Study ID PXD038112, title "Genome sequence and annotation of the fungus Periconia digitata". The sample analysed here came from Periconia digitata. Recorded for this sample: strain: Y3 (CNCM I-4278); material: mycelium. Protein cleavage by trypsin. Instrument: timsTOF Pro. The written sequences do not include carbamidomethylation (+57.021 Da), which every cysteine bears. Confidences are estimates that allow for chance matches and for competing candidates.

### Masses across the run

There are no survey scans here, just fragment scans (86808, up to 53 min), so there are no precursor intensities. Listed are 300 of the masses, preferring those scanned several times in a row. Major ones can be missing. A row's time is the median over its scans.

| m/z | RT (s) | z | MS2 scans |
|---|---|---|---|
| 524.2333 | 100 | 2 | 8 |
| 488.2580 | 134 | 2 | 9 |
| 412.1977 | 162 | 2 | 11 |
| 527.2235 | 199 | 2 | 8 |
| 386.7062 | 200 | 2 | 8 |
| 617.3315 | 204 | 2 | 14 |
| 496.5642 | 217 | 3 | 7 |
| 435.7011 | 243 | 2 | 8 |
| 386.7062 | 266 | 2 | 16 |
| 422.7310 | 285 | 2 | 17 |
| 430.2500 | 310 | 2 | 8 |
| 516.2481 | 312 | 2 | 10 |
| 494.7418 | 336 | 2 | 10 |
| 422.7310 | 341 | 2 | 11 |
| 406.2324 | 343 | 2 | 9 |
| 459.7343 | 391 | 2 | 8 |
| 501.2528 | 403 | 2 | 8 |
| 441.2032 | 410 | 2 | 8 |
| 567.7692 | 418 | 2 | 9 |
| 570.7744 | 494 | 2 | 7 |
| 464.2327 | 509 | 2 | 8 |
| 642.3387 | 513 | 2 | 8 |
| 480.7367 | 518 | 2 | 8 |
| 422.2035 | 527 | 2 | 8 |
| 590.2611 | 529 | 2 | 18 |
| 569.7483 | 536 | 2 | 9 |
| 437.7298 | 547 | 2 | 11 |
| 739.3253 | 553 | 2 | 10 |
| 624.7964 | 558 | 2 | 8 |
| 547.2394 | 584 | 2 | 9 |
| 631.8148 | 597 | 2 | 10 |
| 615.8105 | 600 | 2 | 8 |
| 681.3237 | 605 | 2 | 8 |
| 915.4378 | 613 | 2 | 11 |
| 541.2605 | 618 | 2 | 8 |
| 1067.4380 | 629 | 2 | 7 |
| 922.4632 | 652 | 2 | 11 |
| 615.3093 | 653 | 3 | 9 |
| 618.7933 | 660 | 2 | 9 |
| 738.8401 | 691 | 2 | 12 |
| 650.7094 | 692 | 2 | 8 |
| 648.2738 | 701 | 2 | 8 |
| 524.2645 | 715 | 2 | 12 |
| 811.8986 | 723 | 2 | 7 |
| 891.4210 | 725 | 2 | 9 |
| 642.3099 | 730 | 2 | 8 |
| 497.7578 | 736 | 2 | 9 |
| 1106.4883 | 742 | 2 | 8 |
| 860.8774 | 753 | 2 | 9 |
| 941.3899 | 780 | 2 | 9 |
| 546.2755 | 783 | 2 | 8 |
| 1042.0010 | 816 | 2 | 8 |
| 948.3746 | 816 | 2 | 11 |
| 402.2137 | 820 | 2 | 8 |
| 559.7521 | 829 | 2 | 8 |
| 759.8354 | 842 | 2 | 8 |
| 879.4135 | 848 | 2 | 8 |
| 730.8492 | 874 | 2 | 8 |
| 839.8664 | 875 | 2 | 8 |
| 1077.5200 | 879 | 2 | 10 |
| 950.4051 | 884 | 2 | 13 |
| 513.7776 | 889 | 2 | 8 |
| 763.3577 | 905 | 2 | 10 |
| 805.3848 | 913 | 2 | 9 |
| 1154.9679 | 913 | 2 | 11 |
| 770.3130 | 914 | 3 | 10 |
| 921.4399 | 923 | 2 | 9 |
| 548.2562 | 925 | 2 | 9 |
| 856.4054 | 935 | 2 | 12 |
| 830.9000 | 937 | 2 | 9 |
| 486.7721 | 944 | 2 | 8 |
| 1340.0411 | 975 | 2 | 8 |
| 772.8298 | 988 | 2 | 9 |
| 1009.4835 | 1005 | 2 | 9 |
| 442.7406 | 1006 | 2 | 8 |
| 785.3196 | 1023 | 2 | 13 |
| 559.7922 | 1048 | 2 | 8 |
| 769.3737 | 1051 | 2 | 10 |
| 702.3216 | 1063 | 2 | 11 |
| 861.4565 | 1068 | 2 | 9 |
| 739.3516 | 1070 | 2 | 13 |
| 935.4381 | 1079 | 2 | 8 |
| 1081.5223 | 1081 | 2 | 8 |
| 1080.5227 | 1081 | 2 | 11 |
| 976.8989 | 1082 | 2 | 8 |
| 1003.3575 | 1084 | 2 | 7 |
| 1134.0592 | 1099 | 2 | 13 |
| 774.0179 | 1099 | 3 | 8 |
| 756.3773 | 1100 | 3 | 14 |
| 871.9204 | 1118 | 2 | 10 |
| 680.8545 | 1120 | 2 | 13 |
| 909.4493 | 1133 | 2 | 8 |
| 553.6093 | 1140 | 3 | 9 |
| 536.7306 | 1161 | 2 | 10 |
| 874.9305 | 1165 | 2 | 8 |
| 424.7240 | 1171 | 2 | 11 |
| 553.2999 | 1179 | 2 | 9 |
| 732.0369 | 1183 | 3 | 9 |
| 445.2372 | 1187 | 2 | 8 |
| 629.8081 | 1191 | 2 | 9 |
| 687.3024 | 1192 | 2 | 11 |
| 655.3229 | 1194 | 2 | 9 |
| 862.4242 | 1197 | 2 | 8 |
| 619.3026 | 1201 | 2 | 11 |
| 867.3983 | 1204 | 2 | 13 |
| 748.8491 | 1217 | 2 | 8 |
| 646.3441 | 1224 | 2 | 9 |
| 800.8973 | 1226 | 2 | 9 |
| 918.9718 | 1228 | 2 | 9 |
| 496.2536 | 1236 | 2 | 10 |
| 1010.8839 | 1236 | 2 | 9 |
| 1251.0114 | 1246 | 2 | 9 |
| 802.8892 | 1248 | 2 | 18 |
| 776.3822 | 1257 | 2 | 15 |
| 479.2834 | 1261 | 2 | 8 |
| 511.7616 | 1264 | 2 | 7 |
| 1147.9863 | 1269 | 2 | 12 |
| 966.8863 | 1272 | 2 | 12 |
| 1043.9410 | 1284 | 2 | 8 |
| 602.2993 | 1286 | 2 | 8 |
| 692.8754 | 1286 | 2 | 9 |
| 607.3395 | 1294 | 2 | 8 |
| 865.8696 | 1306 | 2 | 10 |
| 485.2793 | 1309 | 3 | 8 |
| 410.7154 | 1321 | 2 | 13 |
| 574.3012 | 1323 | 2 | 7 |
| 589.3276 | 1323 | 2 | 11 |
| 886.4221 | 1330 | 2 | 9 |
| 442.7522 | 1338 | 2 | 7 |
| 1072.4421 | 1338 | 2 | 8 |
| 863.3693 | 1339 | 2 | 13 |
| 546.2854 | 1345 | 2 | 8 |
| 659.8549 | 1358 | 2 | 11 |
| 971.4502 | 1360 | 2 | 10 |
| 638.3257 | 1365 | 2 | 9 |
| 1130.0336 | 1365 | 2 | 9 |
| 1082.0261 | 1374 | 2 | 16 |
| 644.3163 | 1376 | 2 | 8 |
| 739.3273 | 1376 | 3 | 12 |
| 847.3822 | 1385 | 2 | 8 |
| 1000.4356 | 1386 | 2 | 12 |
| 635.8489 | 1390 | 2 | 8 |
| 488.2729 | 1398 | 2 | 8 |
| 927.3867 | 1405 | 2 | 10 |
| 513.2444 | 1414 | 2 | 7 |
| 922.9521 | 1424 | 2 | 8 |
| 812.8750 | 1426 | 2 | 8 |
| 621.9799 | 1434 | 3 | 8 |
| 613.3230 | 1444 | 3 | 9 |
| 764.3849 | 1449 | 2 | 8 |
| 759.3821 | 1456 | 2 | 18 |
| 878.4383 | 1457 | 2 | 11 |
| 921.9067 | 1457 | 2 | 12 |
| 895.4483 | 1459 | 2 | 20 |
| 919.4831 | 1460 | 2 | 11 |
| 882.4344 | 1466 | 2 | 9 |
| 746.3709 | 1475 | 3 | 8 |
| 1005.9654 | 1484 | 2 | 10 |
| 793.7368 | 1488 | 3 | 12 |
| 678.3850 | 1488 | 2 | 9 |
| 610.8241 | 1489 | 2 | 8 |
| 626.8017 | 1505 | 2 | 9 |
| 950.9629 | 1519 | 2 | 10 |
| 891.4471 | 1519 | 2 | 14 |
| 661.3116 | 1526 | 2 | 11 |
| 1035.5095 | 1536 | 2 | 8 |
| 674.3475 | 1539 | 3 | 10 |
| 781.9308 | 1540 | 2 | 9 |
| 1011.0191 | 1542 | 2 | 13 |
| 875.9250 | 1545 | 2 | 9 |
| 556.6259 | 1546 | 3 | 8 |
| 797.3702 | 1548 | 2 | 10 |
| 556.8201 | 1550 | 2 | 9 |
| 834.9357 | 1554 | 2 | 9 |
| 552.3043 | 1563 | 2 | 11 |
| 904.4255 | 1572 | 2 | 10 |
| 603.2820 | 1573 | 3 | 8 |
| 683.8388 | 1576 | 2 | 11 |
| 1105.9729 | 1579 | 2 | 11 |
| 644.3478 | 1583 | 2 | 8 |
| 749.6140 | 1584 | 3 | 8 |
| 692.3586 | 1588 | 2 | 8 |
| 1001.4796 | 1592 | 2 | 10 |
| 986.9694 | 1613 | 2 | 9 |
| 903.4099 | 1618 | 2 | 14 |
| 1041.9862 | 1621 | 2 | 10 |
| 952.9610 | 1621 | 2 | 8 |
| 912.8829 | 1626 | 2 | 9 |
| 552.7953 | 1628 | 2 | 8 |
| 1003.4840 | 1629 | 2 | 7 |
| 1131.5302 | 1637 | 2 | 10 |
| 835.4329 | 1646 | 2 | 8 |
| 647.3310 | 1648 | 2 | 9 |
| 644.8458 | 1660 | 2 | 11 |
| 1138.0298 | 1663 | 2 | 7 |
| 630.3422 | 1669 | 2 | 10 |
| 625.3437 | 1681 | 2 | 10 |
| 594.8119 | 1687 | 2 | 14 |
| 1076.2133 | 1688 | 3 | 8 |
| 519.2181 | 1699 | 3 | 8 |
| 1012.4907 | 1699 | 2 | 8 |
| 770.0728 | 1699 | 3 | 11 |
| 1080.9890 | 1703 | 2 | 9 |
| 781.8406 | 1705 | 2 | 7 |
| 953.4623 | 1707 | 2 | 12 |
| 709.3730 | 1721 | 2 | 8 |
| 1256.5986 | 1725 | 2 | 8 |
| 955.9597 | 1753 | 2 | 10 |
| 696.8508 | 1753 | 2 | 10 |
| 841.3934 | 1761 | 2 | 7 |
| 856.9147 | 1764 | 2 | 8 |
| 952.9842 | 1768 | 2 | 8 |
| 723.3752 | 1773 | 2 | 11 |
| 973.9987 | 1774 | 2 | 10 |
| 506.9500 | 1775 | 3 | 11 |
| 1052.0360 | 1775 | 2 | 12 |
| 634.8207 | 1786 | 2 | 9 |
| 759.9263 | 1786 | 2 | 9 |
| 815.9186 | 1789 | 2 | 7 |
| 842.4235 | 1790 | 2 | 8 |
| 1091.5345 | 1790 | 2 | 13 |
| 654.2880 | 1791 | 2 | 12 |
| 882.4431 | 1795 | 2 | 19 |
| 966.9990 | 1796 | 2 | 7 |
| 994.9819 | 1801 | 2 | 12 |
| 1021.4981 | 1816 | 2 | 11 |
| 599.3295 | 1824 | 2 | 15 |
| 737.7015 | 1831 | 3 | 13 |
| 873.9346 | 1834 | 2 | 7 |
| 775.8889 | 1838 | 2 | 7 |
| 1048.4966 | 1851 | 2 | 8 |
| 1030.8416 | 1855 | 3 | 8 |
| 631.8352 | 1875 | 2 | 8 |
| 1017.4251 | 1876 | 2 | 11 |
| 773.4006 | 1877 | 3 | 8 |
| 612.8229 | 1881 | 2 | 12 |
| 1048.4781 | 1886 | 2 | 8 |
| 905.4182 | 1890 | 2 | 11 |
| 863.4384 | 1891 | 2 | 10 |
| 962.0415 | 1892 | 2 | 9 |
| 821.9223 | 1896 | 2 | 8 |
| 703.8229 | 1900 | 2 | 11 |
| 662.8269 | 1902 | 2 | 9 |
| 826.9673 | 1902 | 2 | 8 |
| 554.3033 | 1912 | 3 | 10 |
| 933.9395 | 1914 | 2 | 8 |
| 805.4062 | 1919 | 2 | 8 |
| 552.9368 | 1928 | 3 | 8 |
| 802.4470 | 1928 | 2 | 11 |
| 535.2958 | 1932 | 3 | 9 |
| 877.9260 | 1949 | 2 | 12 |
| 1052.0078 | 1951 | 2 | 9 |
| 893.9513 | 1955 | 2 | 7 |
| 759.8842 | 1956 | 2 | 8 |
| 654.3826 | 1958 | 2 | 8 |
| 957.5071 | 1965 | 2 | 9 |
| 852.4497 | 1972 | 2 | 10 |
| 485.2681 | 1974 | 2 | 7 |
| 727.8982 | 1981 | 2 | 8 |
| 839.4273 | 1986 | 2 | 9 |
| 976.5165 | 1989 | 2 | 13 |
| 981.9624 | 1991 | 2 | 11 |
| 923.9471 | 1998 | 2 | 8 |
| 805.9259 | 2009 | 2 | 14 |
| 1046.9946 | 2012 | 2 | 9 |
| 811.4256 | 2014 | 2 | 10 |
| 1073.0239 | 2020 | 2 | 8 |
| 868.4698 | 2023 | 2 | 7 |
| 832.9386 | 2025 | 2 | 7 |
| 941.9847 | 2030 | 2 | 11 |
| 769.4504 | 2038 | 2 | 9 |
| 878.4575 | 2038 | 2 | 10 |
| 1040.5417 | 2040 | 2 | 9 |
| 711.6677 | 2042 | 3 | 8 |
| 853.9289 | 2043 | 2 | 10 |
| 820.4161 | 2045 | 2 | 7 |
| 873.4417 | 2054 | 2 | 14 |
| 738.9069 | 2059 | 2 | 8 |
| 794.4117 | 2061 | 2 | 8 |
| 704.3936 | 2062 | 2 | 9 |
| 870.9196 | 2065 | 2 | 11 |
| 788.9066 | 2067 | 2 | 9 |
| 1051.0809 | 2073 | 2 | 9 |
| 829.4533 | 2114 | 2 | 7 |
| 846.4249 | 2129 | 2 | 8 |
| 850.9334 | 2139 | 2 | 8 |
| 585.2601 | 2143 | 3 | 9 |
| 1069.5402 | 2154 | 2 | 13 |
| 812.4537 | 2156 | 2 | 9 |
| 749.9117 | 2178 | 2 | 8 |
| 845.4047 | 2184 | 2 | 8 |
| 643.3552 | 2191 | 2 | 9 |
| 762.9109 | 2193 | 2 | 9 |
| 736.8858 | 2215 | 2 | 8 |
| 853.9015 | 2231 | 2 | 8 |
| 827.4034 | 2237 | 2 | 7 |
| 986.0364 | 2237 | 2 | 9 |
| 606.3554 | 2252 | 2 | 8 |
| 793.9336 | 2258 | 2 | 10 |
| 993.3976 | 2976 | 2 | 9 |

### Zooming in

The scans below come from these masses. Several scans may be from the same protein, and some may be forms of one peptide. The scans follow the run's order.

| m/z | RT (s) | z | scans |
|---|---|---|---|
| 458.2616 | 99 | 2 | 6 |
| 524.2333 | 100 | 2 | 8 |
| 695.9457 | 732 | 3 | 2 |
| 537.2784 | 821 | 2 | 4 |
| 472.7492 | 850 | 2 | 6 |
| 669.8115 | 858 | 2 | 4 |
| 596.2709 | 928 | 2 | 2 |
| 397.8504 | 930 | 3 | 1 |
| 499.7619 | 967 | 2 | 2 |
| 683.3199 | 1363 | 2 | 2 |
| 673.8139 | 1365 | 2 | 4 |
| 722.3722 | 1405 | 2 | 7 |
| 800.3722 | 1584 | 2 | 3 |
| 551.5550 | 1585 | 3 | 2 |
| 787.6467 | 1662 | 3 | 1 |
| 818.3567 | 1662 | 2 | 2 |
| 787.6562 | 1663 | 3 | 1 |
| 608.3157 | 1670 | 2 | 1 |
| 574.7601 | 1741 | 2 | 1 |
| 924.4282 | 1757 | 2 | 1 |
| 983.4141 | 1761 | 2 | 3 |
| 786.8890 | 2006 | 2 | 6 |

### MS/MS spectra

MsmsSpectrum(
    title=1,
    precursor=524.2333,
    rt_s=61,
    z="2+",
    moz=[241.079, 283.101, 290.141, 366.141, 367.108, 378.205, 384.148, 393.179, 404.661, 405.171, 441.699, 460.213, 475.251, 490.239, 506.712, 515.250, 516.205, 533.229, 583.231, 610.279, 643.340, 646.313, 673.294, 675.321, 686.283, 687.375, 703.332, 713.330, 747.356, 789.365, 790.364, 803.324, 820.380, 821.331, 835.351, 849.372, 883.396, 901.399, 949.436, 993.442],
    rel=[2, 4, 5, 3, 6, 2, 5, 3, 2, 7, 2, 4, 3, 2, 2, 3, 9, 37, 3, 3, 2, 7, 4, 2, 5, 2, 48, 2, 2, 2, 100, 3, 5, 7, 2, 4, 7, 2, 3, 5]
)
Top hit: EQSGLQDDR
How sure: 0.99
Protein: Septin-type G domain-containing protein (PDIGIT_LOCUS3122, A0A9W4U9E9)
Fragment ions:
241.08	b2-NH3
290.14	y2
384.15	b4-H2O
405.17	y3
515.25	b5
516.21	y4-NH3
533.23	y4
646.31	y5
703.33	y6
790.36	y7
901.40	y8-NH3

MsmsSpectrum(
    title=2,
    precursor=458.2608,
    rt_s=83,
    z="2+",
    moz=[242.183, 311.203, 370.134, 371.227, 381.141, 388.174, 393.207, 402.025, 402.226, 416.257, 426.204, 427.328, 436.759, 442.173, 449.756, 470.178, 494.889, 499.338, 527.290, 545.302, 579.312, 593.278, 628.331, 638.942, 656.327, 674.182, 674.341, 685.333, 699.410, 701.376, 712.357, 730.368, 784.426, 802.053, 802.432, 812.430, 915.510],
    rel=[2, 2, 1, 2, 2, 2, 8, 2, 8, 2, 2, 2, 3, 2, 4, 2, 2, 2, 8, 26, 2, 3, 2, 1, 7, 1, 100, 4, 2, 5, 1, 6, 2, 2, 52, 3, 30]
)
Top hit: LKEEQLR
How sure: 0.98
Protein: Septin-type G domain-containing protein (PDIGIT_LOCUS3122, A0A9W4U9E9)
Fragment ions:
242.18	b2
371.23	b3
393.21	y6-NH3++
416.26	y3
449.76	prec-NH3++
527.29	y4-H2O
545.30	y4
628.33	b5
656.33	y5-H2O
674.34	y5
784.43	y6-H2O
802.43	y6

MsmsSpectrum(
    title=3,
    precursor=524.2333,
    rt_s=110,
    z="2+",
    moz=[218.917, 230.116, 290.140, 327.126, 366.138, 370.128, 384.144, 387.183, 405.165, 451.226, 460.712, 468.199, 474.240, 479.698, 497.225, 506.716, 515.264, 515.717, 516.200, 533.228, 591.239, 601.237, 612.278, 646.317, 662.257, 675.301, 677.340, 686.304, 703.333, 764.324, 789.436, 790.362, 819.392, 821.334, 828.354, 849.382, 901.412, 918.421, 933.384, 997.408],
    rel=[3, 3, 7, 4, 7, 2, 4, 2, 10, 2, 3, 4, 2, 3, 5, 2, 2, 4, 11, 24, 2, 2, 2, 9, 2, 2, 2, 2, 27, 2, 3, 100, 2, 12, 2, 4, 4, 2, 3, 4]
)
Same precursor as scan 1. The peaks in common include that scan's y2, y3, y4, y5, y6 and y7.
Top hit: EQSGLQDDR
How sure: 0.99
Protein: Septin-type G domain-containing protein (PDIGIT_LOCUS3122, A0A9W4U9E9)
Fragment ions:
290.14	y2
327.13	b3-H2O
384.14	b4-H2O
405.17	y3
515.72	prec-NH3++
516.20	y4-NH3
533.23	y4
646.32	y5
686.30	y6-NH3
703.33	y6
790.36	y7
918.42	y8

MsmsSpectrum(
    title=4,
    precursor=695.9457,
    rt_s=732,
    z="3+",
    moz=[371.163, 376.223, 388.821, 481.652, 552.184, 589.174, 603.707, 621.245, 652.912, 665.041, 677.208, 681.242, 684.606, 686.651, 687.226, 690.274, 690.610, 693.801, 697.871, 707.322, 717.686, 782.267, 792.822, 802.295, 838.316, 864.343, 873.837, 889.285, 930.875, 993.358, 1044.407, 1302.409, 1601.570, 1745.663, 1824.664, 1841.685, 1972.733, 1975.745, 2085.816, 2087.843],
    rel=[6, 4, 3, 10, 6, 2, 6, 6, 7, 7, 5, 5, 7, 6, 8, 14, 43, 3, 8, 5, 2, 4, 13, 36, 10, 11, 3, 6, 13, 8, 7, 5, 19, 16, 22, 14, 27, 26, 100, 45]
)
Top hit: no reliable match

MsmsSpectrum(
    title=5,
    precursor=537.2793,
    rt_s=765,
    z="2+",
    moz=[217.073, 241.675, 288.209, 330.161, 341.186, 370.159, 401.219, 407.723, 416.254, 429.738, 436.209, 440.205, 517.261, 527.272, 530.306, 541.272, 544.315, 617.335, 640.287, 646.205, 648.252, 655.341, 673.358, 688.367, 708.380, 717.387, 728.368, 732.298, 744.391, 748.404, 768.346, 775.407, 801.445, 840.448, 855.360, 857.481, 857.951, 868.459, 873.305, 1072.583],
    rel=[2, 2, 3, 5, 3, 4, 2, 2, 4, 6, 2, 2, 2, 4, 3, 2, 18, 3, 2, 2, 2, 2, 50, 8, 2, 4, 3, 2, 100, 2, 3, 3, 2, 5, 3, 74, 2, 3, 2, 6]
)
Top hit: SELAEQQLR
How sure: 0.99
Protein: Uncharacterized protein (PDIGIT_LOCUS4203, A0A9W4UA51)
Fragment ions:
330.16	b3
416.25	y3
544.32	y4
640.29	b6-H2O
655.34	y5-H2O
673.36	y5
744.39	y6
768.35	b7-H2O
840.45	y7-NH3
857.48	y7

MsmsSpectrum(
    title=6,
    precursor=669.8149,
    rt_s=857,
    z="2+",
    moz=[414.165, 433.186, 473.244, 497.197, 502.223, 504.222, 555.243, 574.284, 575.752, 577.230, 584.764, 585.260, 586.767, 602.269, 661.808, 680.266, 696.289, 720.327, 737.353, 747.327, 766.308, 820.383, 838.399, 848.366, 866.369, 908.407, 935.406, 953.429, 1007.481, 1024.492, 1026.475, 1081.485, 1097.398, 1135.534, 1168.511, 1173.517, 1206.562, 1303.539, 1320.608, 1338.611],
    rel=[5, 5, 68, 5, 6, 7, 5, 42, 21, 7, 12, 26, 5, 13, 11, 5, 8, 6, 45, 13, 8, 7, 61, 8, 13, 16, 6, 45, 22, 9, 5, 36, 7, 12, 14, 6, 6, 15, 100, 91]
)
Top hit: GLSGADTYTPGGSR
How sure: 0.99
Protein: Uncharacterized protein (PDIGIT_LOCUS4203, A0A9W4UA51)
Fragment ions:
473.24	y5
504.22	y10-NH3++
574.28	y6
575.75	y12-H2O++
584.76	y12++
602.27	b7
720.33	y7-NH3
737.35	y7
747.33	b8-H2O
820.38	y8-H2O
838.40	y8
848.37	b9-H2O
866.37	b9
935.41	y9-H2O
953.43	y9
1081.49	y11
1168.51	y12
1338.61	prec

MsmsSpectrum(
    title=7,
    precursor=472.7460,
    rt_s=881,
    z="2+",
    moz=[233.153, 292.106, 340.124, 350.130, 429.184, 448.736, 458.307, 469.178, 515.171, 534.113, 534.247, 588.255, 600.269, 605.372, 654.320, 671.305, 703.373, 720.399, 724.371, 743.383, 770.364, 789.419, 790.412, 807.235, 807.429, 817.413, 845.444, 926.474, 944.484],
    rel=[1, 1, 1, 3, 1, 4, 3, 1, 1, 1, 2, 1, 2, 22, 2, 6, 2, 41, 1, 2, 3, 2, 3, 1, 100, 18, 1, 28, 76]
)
Top hit: HSDFLAVR
How sure: 0.99
Protein: Septin-type G domain-containing protein (PDIGIT_LOCUS3122, A0A9W4U9E9)
Fragment ions:
340.12	b3
350.13	SDF internal
458.31	y4
469.18	b4-H2O
600.27	b5
605.37	y5
671.31	b6
703.37	y6-NH3
720.40	y6
770.36	b7
789.42	y7-H2O
790.41	y7-NH3
807.43	y7
944.48	prec

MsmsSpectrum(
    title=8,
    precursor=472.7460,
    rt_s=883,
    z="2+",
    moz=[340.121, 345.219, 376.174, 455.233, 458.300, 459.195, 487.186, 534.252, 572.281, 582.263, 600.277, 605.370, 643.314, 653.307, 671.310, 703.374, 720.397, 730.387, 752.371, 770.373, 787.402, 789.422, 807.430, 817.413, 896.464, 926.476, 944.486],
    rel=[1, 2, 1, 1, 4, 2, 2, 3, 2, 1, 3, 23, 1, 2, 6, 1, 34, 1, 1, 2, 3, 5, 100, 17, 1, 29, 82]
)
Same precursor as scan 7 and at about the same time. Recurring here: scan 7's b3, b5, b6, b7, y4, y5, y6 and y7.
Top hit: HSDFLAVR
How sure: 0.99
Protein: Septin-type G domain-containing protein (PDIGIT_LOCUS3122, A0A9W4U9E9)
Fragment ions:
340.12	b3
345.22	y3
458.30	y4
459.20	a4
487.19	b4
582.26	b5-H2O
600.28	b5
605.37	y5
643.31	a6
653.31	b6-H2O
671.31	b6
703.37	y6-NH3
720.40	y6
752.37	b7-H2O
770.37	b7
789.42	y7-H2O
807.43	y7
944.49	prec

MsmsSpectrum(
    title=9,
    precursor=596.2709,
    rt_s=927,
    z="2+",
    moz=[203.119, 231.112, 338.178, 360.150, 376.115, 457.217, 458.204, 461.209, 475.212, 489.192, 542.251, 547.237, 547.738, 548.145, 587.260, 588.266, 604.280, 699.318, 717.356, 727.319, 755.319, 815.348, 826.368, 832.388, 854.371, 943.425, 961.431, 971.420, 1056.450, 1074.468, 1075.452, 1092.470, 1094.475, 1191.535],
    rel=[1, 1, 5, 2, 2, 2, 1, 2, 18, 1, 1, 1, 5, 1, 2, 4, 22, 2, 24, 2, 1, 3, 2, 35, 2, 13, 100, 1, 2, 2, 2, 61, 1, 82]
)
Top hit: VMEDIEHYR
How sure: 0.99
Protein: Septin-type G domain-containing protein (PDIGIT_LOCUS3122, A0A9W4U9E9)
Fragment ions:
203.12	a2
231.11	b2
338.18	y2
376.12	MED internal
588.27	b5
604.28	y4
717.36	y5
826.37	a7
832.39	y6
854.37	b7
943.43	y7-H2O
961.43	y7
1074.47	y8-H2O
1075.45	y8-NH3
1092.47	y8
1191.54	prec

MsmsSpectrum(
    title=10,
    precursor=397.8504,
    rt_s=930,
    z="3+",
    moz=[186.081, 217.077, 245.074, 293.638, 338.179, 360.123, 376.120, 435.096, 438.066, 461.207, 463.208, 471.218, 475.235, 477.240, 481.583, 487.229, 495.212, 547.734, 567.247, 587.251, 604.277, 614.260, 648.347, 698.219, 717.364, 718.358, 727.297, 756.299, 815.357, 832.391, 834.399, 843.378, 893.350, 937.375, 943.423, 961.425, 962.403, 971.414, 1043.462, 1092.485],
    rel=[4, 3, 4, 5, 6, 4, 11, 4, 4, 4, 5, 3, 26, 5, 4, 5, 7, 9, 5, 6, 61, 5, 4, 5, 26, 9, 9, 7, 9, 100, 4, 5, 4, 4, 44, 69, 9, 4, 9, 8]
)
The same neutral mass as scan 9, in a different charge state and at about the same time. Recurring here: that scan's y2, y4, y5, y6, y7 and y8.
Top hit: VMEDIEHYR
How sure: 0.99
Protein: Septin-type G domain-containing protein (PDIGIT_LOCUS3122, A0A9W4U9E9)
Fragment ions:
245.07	ED internal
293.64	y4-H2O++
338.18	y2
475.24	y3
495.21	DIEH internal
587.25	y4-NH3
604.28	y4
717.36	y5
815.36	y6-NH3
832.39	y6
943.42	y7-H2O
961.43	y7
1092.49	y8

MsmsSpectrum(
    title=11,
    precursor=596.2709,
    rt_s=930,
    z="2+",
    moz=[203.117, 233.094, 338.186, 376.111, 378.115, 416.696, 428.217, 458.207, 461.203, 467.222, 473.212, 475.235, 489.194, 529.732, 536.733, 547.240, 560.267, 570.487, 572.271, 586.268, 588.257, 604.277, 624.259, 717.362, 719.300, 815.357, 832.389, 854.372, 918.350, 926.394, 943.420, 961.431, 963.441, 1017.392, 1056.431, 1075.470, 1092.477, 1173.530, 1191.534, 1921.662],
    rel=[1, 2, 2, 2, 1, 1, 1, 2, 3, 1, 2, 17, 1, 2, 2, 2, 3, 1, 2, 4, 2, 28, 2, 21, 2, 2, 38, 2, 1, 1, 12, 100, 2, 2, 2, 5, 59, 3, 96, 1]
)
Same precursor as scan 9 and at about the same time. Recurring here: that scan's b5, b7, y2, y4, y5, y6, y7 and y8.
Top hit: VMEDIEHYR
How sure: 0.99
Protein: Septin-type G domain-containing protein (PDIGIT_LOCUS3122, A0A9W4U9E9)
Fragment ions:
203.12	a2
338.19	y2
416.70	y6++
458.21	y3-NH3
475.24	y3
560.27	a5
586.27	y4-H2O
588.26	b5
604.28	y4
717.36	y5
815.36	y6-NH3
832.39	y6
854.37	b7
943.42	y7-H2O
961.43	y7
1075.47	y8-NH3
1092.48	y8
1191.53	prec

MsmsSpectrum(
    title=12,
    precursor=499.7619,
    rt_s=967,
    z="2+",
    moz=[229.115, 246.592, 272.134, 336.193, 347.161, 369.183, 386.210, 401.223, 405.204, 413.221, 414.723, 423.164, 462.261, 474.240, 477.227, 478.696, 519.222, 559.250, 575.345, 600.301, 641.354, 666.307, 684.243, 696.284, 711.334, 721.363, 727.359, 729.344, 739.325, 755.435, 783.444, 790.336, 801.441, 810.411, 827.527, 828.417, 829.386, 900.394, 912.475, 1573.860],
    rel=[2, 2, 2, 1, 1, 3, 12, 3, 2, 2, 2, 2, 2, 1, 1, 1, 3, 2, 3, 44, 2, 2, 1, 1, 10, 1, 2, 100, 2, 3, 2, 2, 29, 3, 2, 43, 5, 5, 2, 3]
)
Top hit: GLVEVDNPR
How sure: 0.99
Protein: Septin-type G domain-containing protein (PDIGIT_LOCUS3122, A0A9W4U9E9)
Fragment ions:
229.12	VE internal
369.18	y3-NH3
386.21	y3
600.30	y5
711.33	y6-H2O
727.36	b7
729.34	y6
810.41	y7-H2O
828.42	y7

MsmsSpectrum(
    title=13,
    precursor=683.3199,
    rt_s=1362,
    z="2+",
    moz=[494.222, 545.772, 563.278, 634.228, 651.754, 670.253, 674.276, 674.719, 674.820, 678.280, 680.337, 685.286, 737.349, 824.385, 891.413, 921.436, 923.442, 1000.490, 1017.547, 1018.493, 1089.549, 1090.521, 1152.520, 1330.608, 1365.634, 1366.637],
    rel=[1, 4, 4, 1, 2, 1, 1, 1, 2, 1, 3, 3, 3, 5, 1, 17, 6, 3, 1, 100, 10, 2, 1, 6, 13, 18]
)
Top hit: EFAPPSGPSSSFR
How sure: 0.99
Protein: Uncharacterized protein (PDIGIT_LOCUS4203, A0A9W4UA51)
Fragment ions:
674.82	prec-NH3++
680.34	y6
737.35	y7
824.39	y8
921.44	y9
1000.49	y10-H2O
1018.49	y10
1089.55	y11
1365.63	prec
1366.64	prec isotope

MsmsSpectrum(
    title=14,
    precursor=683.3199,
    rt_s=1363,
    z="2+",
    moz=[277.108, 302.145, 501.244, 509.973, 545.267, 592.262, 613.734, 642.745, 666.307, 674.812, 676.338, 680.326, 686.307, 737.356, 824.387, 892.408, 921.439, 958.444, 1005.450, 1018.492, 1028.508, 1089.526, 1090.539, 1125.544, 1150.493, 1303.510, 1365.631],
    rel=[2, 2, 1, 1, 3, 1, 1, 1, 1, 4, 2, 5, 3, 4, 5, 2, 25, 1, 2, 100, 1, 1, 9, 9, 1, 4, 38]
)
The same precursor as scan 13 and at about the same time. The peaks in common include scan 13's y7, y8, y9, y10 and y11.
Top hit: EFAPPSGPSSSFR
How sure: 0.99
Protein: Uncharacterized protein (PDIGIT_LOCUS4203, A0A9W4UA51)
Fragment ions:
545.27	y11++
674.81	prec-NH3++
686.31	b7
737.36	y7
824.39	y8
921.44	y9
1018.49	y10
1089.53	y11
1365.63	prec

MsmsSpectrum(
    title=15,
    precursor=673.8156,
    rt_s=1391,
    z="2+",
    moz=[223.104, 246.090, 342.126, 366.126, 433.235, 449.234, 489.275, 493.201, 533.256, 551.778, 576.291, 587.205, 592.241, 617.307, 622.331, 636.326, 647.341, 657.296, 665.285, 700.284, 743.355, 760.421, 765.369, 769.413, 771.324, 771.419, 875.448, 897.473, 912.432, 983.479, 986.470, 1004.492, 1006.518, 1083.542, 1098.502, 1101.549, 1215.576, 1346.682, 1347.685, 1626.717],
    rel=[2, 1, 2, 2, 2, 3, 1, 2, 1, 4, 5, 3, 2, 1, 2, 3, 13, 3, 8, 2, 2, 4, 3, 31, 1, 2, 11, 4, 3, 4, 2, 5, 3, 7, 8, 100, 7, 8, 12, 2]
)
Top hit: MNPEDLASQSVR
How sure: 0.99
Protein: Septin-type G domain-containing protein (PDIGIT_LOCUS3122, A0A9W4U9E9)
Fragment ions:
246.09	b2
342.13	PED internal
489.28	y4
587.21	b5
647.34	y6
700.28	b6
760.42	y7
771.32	b7
875.45	y8
986.47	y9-H2O
1004.49	y9
1083.54	y10-H2O
1101.55	y10
1215.58	y11

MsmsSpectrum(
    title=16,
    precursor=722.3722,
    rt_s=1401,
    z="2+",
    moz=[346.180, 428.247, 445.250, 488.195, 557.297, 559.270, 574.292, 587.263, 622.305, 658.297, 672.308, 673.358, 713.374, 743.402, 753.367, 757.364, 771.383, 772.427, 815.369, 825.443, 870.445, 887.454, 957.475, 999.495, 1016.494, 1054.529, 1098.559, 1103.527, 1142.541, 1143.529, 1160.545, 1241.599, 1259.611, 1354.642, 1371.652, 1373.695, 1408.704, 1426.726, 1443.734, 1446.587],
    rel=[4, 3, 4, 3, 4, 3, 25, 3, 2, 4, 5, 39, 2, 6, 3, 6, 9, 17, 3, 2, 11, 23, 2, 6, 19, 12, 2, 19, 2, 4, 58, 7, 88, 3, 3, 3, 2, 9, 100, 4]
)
Top hit: AIVGSEDVVEVNGR
How sure: 0.99
Protein: Septin-type G domain-containing protein (PDIGIT_LOCUS3122, A0A9W4U9E9)
Fragment ions:
346.18	y3
428.25	b5
445.25	y4
557.30	b6
574.29	y5
672.31	b7
673.36	y6
713.37	prec-H2O++
753.37	b8-H2O
771.38	b8
772.43	y7
870.45	b9
887.45	y8
999.50	b10
1016.49	y9
1098.56	b11
1103.53	y10
1142.54	y11-H2O
1143.53	y11-NH3
1160.55	y11
1241.60	y12-H2O
1259.61	y12
1443.73	prec

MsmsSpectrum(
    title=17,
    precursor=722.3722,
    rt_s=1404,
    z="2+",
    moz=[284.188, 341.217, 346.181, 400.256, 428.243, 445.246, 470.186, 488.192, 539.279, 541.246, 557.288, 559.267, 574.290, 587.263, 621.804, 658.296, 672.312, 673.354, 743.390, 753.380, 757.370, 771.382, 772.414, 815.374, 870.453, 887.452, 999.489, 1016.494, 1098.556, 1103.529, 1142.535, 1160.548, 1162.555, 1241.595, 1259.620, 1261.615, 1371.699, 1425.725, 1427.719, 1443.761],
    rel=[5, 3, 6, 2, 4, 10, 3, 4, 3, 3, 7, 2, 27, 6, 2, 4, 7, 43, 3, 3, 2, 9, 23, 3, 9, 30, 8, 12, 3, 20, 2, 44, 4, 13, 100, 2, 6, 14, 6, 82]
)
Same precursor as scan 16 and at about the same time. The peaks in common include that scan's y5, y6, y7, y8, y9, y10, y11 and y12.
Top hit: AIVGSEDVVEVNGR
How sure: 0.99
Protein: Septin-type G domain-containing protein (PDIGIT_LOCUS3122, A0A9W4U9E9)
Fragment ions:
341.22	b4
346.18	y3
428.24	b5
445.25	y4
539.28	b6-H2O
557.29	b6
574.29	y5
621.80	y12-NH3++
672.31	b7
673.35	y6
743.39	a8
753.38	b8-H2O
771.38	b8
772.41	y7
870.45	b9
887.45	y8
999.49	b10
1016.49	y9
1098.56	b11
1103.53	y10
1142.54	y11-H2O
1160.55	y11
1241.60	y12-H2O
1259.62	y12

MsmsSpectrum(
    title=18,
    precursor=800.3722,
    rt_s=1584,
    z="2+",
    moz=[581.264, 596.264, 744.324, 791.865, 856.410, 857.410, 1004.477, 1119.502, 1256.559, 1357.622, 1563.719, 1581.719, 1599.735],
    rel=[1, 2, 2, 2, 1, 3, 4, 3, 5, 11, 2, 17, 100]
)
Top hit: EITHDFLYENYR
How sure: 0.99
Protein: Septin-type G domain-containing protein (PDIGIT_LOCUS3122, A0A9W4U9E9)
Fragment ions:
581.26	y4
596.26	b5
744.32	y5
856.41	b7
857.41	y6
1004.48	y7
1119.50	y8
1256.56	y9
1599.74	prec

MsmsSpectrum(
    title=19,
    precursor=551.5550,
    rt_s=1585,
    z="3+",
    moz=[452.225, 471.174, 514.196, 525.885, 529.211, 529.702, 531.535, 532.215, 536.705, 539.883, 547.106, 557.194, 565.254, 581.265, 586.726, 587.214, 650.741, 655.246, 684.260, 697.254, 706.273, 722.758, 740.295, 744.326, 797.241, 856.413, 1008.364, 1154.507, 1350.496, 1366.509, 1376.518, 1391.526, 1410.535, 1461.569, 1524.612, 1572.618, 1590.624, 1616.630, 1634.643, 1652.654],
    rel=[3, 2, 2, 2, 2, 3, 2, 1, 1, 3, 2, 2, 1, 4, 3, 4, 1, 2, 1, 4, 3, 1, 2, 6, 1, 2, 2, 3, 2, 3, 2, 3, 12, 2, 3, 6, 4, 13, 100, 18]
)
Top hit: not identified

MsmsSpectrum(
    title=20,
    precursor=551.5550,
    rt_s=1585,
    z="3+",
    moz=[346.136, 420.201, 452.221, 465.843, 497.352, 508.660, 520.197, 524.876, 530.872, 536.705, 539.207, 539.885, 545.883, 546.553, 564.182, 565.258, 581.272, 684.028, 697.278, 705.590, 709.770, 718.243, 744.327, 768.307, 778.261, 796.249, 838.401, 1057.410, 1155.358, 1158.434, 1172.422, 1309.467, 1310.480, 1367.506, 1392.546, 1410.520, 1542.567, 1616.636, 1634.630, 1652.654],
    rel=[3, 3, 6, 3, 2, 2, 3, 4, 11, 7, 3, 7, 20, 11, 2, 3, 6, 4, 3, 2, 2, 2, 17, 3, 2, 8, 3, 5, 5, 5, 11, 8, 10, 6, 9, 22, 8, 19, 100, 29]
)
Against scan 18, this peptide measures about 52.91 Da heavier. The peaks in common include scan 18's y4 and y5. Shifted by that mass: scan 18's y8 to 1172.42, y9 to 1309.47.
Top hit: EITHDFLYENYR with an iron(III) ion in place of three protons (+52.911 Da) (unlocalised)
How sure: 0.90
Protein: Septin-type G domain-containing protein (PDIGIT_LOCUS3122, A0A9W4U9E9)
Fragment ions:
420.20	y6-H2O++
452.22	y3
536.71	b8++
545.88	prec-NH3+++
581.27	y4
744.33	y5
796.25	b6
1172.42	y8
1309.47	y9
1310.48	y9 isotope
1410.52	y10
1652.65	prec

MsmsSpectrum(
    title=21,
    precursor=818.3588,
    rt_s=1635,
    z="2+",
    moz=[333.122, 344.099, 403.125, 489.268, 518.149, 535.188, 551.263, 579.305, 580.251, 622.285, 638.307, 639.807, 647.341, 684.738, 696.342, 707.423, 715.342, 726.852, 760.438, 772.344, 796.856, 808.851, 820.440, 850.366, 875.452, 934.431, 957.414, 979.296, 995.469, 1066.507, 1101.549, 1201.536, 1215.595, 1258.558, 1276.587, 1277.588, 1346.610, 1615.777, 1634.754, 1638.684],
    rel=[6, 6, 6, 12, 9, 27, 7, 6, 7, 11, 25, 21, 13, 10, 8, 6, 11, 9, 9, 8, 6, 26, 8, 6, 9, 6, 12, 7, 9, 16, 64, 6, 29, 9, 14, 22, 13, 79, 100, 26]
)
Relative to scan 15, this peptide measures about 289.09 Da heavier. The peaks in common include that scan's y6, y7, y8, y10 and y11. Shifted by that mass: scan 15's b2 to 535.19 (b5 here).
Top hit: DSSMNPEDLASQSVR
How sure: 0.90
Protein: Septin-type G domain-containing protein (PDIGIT_LOCUS3122, A0A9W4U9E9)
Fragment ions:
333.12	SMN internal
403.13	b4-H2O
518.15	b5-NH3
535.19	b5
647.34	y6
760.44	y7
875.45	y8
1101.55	y10
1215.60	y11
1346.61	y12

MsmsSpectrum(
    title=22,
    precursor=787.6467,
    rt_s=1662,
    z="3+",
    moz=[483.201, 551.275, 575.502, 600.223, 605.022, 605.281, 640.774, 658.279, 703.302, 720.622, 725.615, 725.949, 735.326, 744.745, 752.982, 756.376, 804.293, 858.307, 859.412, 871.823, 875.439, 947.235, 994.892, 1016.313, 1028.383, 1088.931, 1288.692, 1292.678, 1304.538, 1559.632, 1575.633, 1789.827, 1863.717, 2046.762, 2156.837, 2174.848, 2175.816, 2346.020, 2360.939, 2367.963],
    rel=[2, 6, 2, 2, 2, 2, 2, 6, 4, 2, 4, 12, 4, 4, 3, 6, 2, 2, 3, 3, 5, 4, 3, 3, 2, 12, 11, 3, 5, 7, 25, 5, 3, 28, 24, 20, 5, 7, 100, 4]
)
Top hit: no reliable match

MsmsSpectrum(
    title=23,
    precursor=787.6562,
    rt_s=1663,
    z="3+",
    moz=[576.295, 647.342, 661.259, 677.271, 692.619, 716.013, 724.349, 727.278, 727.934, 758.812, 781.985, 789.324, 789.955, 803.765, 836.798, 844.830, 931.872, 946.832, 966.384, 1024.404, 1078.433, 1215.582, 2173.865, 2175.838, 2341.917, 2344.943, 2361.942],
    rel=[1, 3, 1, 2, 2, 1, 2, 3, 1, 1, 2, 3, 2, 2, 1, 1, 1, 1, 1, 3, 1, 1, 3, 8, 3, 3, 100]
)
Top hit: SVEGGATADSSMNPEDLASQSVR plus an iron(III) ion in place of three protons (+52.911 Da), site not determined
How sure: 0.40
Protein: Septin-type G domain-containing protein (PDIGIT_LOCUS3122, A0A9W4U9E9), if the peptide is right
Fragment ions:
647.34	y6
781.99	prec-NH3+++
844.83	y15++
966.38	y18++
1215.58	y11

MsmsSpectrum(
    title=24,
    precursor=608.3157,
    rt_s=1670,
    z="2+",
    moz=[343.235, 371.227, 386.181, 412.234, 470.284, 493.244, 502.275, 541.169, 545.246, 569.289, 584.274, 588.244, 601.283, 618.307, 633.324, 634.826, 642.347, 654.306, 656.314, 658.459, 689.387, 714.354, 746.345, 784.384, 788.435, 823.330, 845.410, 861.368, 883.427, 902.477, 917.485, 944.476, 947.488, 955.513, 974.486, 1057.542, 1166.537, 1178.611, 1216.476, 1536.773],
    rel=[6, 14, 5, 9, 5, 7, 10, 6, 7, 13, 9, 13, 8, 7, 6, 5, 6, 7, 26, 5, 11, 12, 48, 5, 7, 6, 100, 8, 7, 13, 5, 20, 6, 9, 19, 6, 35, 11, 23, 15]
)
Top hit: ASLVVEDVPMR
How sure: 0.85
Protein: Uncharacterized protein (PDIGIT_LOCUS4203, A0A9W4UA51)
Fragment ions:
371.23	b4
386.18	y3-NH3
502.28	y4
714.35	b7
746.35	y6
845.41	y7
944.48	y8

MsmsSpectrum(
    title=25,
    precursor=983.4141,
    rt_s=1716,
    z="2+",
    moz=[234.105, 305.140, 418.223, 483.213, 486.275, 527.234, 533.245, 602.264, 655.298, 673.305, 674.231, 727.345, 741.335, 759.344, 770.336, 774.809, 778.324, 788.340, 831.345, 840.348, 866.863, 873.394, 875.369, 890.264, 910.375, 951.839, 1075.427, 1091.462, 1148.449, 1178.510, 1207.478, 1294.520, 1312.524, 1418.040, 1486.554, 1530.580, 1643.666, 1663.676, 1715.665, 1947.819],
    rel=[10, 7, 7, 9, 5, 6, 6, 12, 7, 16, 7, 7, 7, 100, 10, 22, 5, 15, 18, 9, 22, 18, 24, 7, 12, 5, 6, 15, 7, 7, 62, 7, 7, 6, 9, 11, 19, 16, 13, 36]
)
Top hit: SVEGGATADSSMNPEDLASQ
How sure: 0.90
Protein: Septin-type G domain-containing protein (PDIGIT_LOCUS3122, A0A9W4U9E9)
Fragment ions:
234.11	y2
305.14	y3
418.22	y4
483.21	b6-H2O
533.25	y5
602.26	b7
655.30	b8-H2O
673.31	b8
741.34	y7-H2O
759.34	y7
770.34	b9-H2O
788.34	b9
873.39	y8
875.37	b10
1075.43	b12-H2O
1091.46	y10
1178.51	y11
1207.48	b13
1530.58	b16-H2O
1643.67	b17-H2O
1715.67	b18-NH3

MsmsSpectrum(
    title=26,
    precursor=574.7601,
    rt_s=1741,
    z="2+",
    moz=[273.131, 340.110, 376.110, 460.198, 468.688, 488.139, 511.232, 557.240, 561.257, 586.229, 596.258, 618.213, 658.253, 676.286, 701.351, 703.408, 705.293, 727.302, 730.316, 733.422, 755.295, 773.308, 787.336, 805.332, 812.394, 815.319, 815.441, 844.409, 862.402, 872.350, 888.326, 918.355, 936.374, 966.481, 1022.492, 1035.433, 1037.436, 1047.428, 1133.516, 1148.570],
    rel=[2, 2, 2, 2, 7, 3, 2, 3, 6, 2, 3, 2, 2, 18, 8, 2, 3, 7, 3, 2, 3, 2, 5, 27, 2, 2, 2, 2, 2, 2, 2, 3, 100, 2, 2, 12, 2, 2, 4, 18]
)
Top hit: LVMEDIEHY
How sure: 0.99
Protein: Septin-type G domain-containing protein (PDIGIT_LOCUS3122, A0A9W4U9E9)
Fragment ions:
468.69	y7++
561.26	y4
676.29	y5
701.35	b6
805.33	y6
812.39	b7-H2O
918.36	y7-H2O
936.37	y7
1035.43	y8

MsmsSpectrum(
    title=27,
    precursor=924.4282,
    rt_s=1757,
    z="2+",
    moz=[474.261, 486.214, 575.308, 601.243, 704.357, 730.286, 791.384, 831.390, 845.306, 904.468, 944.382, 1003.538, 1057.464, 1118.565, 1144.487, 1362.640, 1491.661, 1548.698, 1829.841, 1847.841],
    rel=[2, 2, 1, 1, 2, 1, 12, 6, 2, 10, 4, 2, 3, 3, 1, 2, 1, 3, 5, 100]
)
Top hit: GELGEDEDVLSETAVER
How sure: 0.99
Protein: Ubiquitin carboxyl-terminal hydrolase (PDIGIT_LOCUS9563, A0A9W4ULJ4)
Fragment ions:
474.26	y4
486.21	b5
575.31	y5
601.24	b6
704.36	y6
730.29	b7
791.38	y7
831.39	y15++
845.31	b8
904.47	y8
944.38	b9
1003.54	y9
1057.46	b10
1118.57	y10
1144.49	b11
1362.64	y12
1491.66	y13
1548.70	y14
1847.84	prec

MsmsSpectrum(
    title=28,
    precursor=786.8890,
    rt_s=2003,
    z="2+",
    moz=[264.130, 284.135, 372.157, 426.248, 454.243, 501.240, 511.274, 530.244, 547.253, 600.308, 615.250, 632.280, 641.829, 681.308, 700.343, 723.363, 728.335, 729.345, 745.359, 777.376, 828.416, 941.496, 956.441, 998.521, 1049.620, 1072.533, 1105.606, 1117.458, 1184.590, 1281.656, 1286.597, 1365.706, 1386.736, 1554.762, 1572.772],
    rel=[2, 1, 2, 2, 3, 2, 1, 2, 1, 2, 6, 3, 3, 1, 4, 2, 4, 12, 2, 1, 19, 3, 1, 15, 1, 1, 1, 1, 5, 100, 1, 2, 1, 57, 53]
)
Compared with scan 12, this peptide measures about 574.25 Da heavier. Recurring here: scan 12's y5, y6 and y7.
Top hit: QYPWGLVEVDNPR
How sure: 0.99
Protein: Septin-type G domain-containing protein (PDIGIT_LOCUS3122, A0A9W4U9E9)
Fragment ions:
264.13	a2
284.14	PW internal
372.16	b3-NH3
454.24	PWGL internal
501.24	y4
600.31	y5
615.25	b5-NH3
632.28	b5
728.34	b6-NH3
729.35	y6
745.36	b6
828.42	y7
941.50	y8
956.44	b8-NH3
998.52	y9
1072.53	b9
1184.59	y10
1281.66	y11
1572.77	prec

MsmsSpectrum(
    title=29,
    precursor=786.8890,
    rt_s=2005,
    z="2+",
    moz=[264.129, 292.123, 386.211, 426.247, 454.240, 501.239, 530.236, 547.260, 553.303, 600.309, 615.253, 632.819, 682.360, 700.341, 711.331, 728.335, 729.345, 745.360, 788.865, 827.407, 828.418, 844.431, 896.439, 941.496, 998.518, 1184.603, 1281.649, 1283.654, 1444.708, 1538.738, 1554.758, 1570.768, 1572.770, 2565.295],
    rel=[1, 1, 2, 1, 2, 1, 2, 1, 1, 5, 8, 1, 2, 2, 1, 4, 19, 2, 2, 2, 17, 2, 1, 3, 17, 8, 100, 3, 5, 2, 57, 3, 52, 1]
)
Same precursor as scan 28 and at about the same time. Recurring here: scan 28's y4, y5, y6, y7, y8, y9, y10 and y11.
Top hit: QYPWGLVEVDNPR
How sure: 0.99
Protein: Septin-type G domain-containing protein (PDIGIT_LOCUS3122, A0A9W4U9E9)
Fragment ions:
264.13	a2
292.12	b2
386.21	y3
454.24	PWGL internal
501.24	y4
600.31	y5
615.25	b5-NH3
632.82	y11-NH3++
711.33	y6-H2O
728.34	b6-NH3
729.35	y6
745.36	b6
827.41	b7-NH3
828.42	y7
844.43	b7
941.50	y8
998.52	y9
1184.60	y10
1281.65	y11
1444.71	y12
1572.77	prec

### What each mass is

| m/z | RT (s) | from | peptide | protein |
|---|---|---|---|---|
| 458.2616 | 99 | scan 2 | LKEEQLR | Septin-type G domain-containing protein (A0A9W4U9E9) |
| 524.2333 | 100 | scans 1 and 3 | EQSGLQDDR | Septin-type G domain-containing protein (A0A9W4U9E9) |
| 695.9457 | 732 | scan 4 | unknown | - |
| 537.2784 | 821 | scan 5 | SELAEQQLR | Uncharacterized protein (A0A9W4UA51) |
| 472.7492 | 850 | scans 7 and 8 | HSDFLAVR | Septin-type G domain-containing protein (A0A9W4U9E9) |
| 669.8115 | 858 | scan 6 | GLSGADTYTPGGSR | Uncharacterized protein (A0A9W4UA51) |
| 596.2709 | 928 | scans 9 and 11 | VMEDIEHYR | Septin-type G domain-containing protein (A0A9W4U9E9) |
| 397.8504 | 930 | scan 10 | VMEDIEHYR | Septin-type G domain-containing protein (A0A9W4U9E9) |
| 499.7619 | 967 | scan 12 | GLVEVDNPR | Septin-type G domain-containing protein (A0A9W4U9E9) |
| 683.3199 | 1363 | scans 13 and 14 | EFAPPSGPSSSFR | Uncharacterized protein (A0A9W4UA51) |
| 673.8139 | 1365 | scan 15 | MNPEDLASQSVR | Septin-type G domain-containing protein (A0A9W4U9E9) |
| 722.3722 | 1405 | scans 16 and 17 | AIVGSEDVVEVNGR | Septin-type G domain-containing protein (A0A9W4U9E9) |
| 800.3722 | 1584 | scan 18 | EITHDFLYENYR | Septin-type G domain-containing protein (A0A9W4U9E9) |
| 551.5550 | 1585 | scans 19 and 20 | EITHDFLYENYR with an iron(III) ion in place of three protons (+52.911 Da); the site is not settled | Septin-type G domain-containing protein (A0A9W4U9E9) |
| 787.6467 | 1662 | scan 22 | unknown | - |
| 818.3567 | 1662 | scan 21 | DSSMNPEDLASQSVR | Septin-type G domain-containing protein (A0A9W4U9E9) |
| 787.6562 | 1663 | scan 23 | SVEGGATADSSMNPEDLASQSVR plus an iron(III) ion in place of three protons (+52.911 Da), site not determined (only a guess) | Septin-type G domain-containing protein (A0A9W4U9E9), if the peptide is right |
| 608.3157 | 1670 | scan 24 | ASLVVEDVPMR | Uncharacterized protein (A0A9W4UA51) |
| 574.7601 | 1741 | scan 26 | LVMEDIEHY | Septin-type G domain-containing protein (A0A9W4U9E9) |
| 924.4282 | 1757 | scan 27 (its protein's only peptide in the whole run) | GELGEDEDVLSETAVER | Ubiquitin carboxyl-terminal hydrolase (A0A9W4ULJ4) (rests on one peptide) |
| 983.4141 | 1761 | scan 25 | SVEGGATADSSMNPEDLASQ | Septin-type G domain-containing protein (A0A9W4U9E9) |
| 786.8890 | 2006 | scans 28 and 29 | QYPWGLVEVDNPR | Septin-type G domain-containing protein (A0A9W4U9E9) |

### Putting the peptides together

- Scans 1, 2, 3, 7, 8, 9, 10, 11, 12, 15, 16, 17, 18, 20, 21, 25, 26, 28 and 29: 12 peptides of Septin-type G domain-containing protein (PDIGIT_LOCUS3122, A0A9W4U9E9). These scans cover residues 181-190, 221-234, 240-260, 273-284, 291-320 and 361-369 of its 375 residues. Scan 23 may belong here too.
- Scans 5, 6, 13, 14 and 24: 4 peptides of Uncharacterized protein (PDIGIT_LOCUS4203, A0A9W4UA51). These scans cover residues 40-53, 231-241, 288-300 and 497-505 of its 518 residues.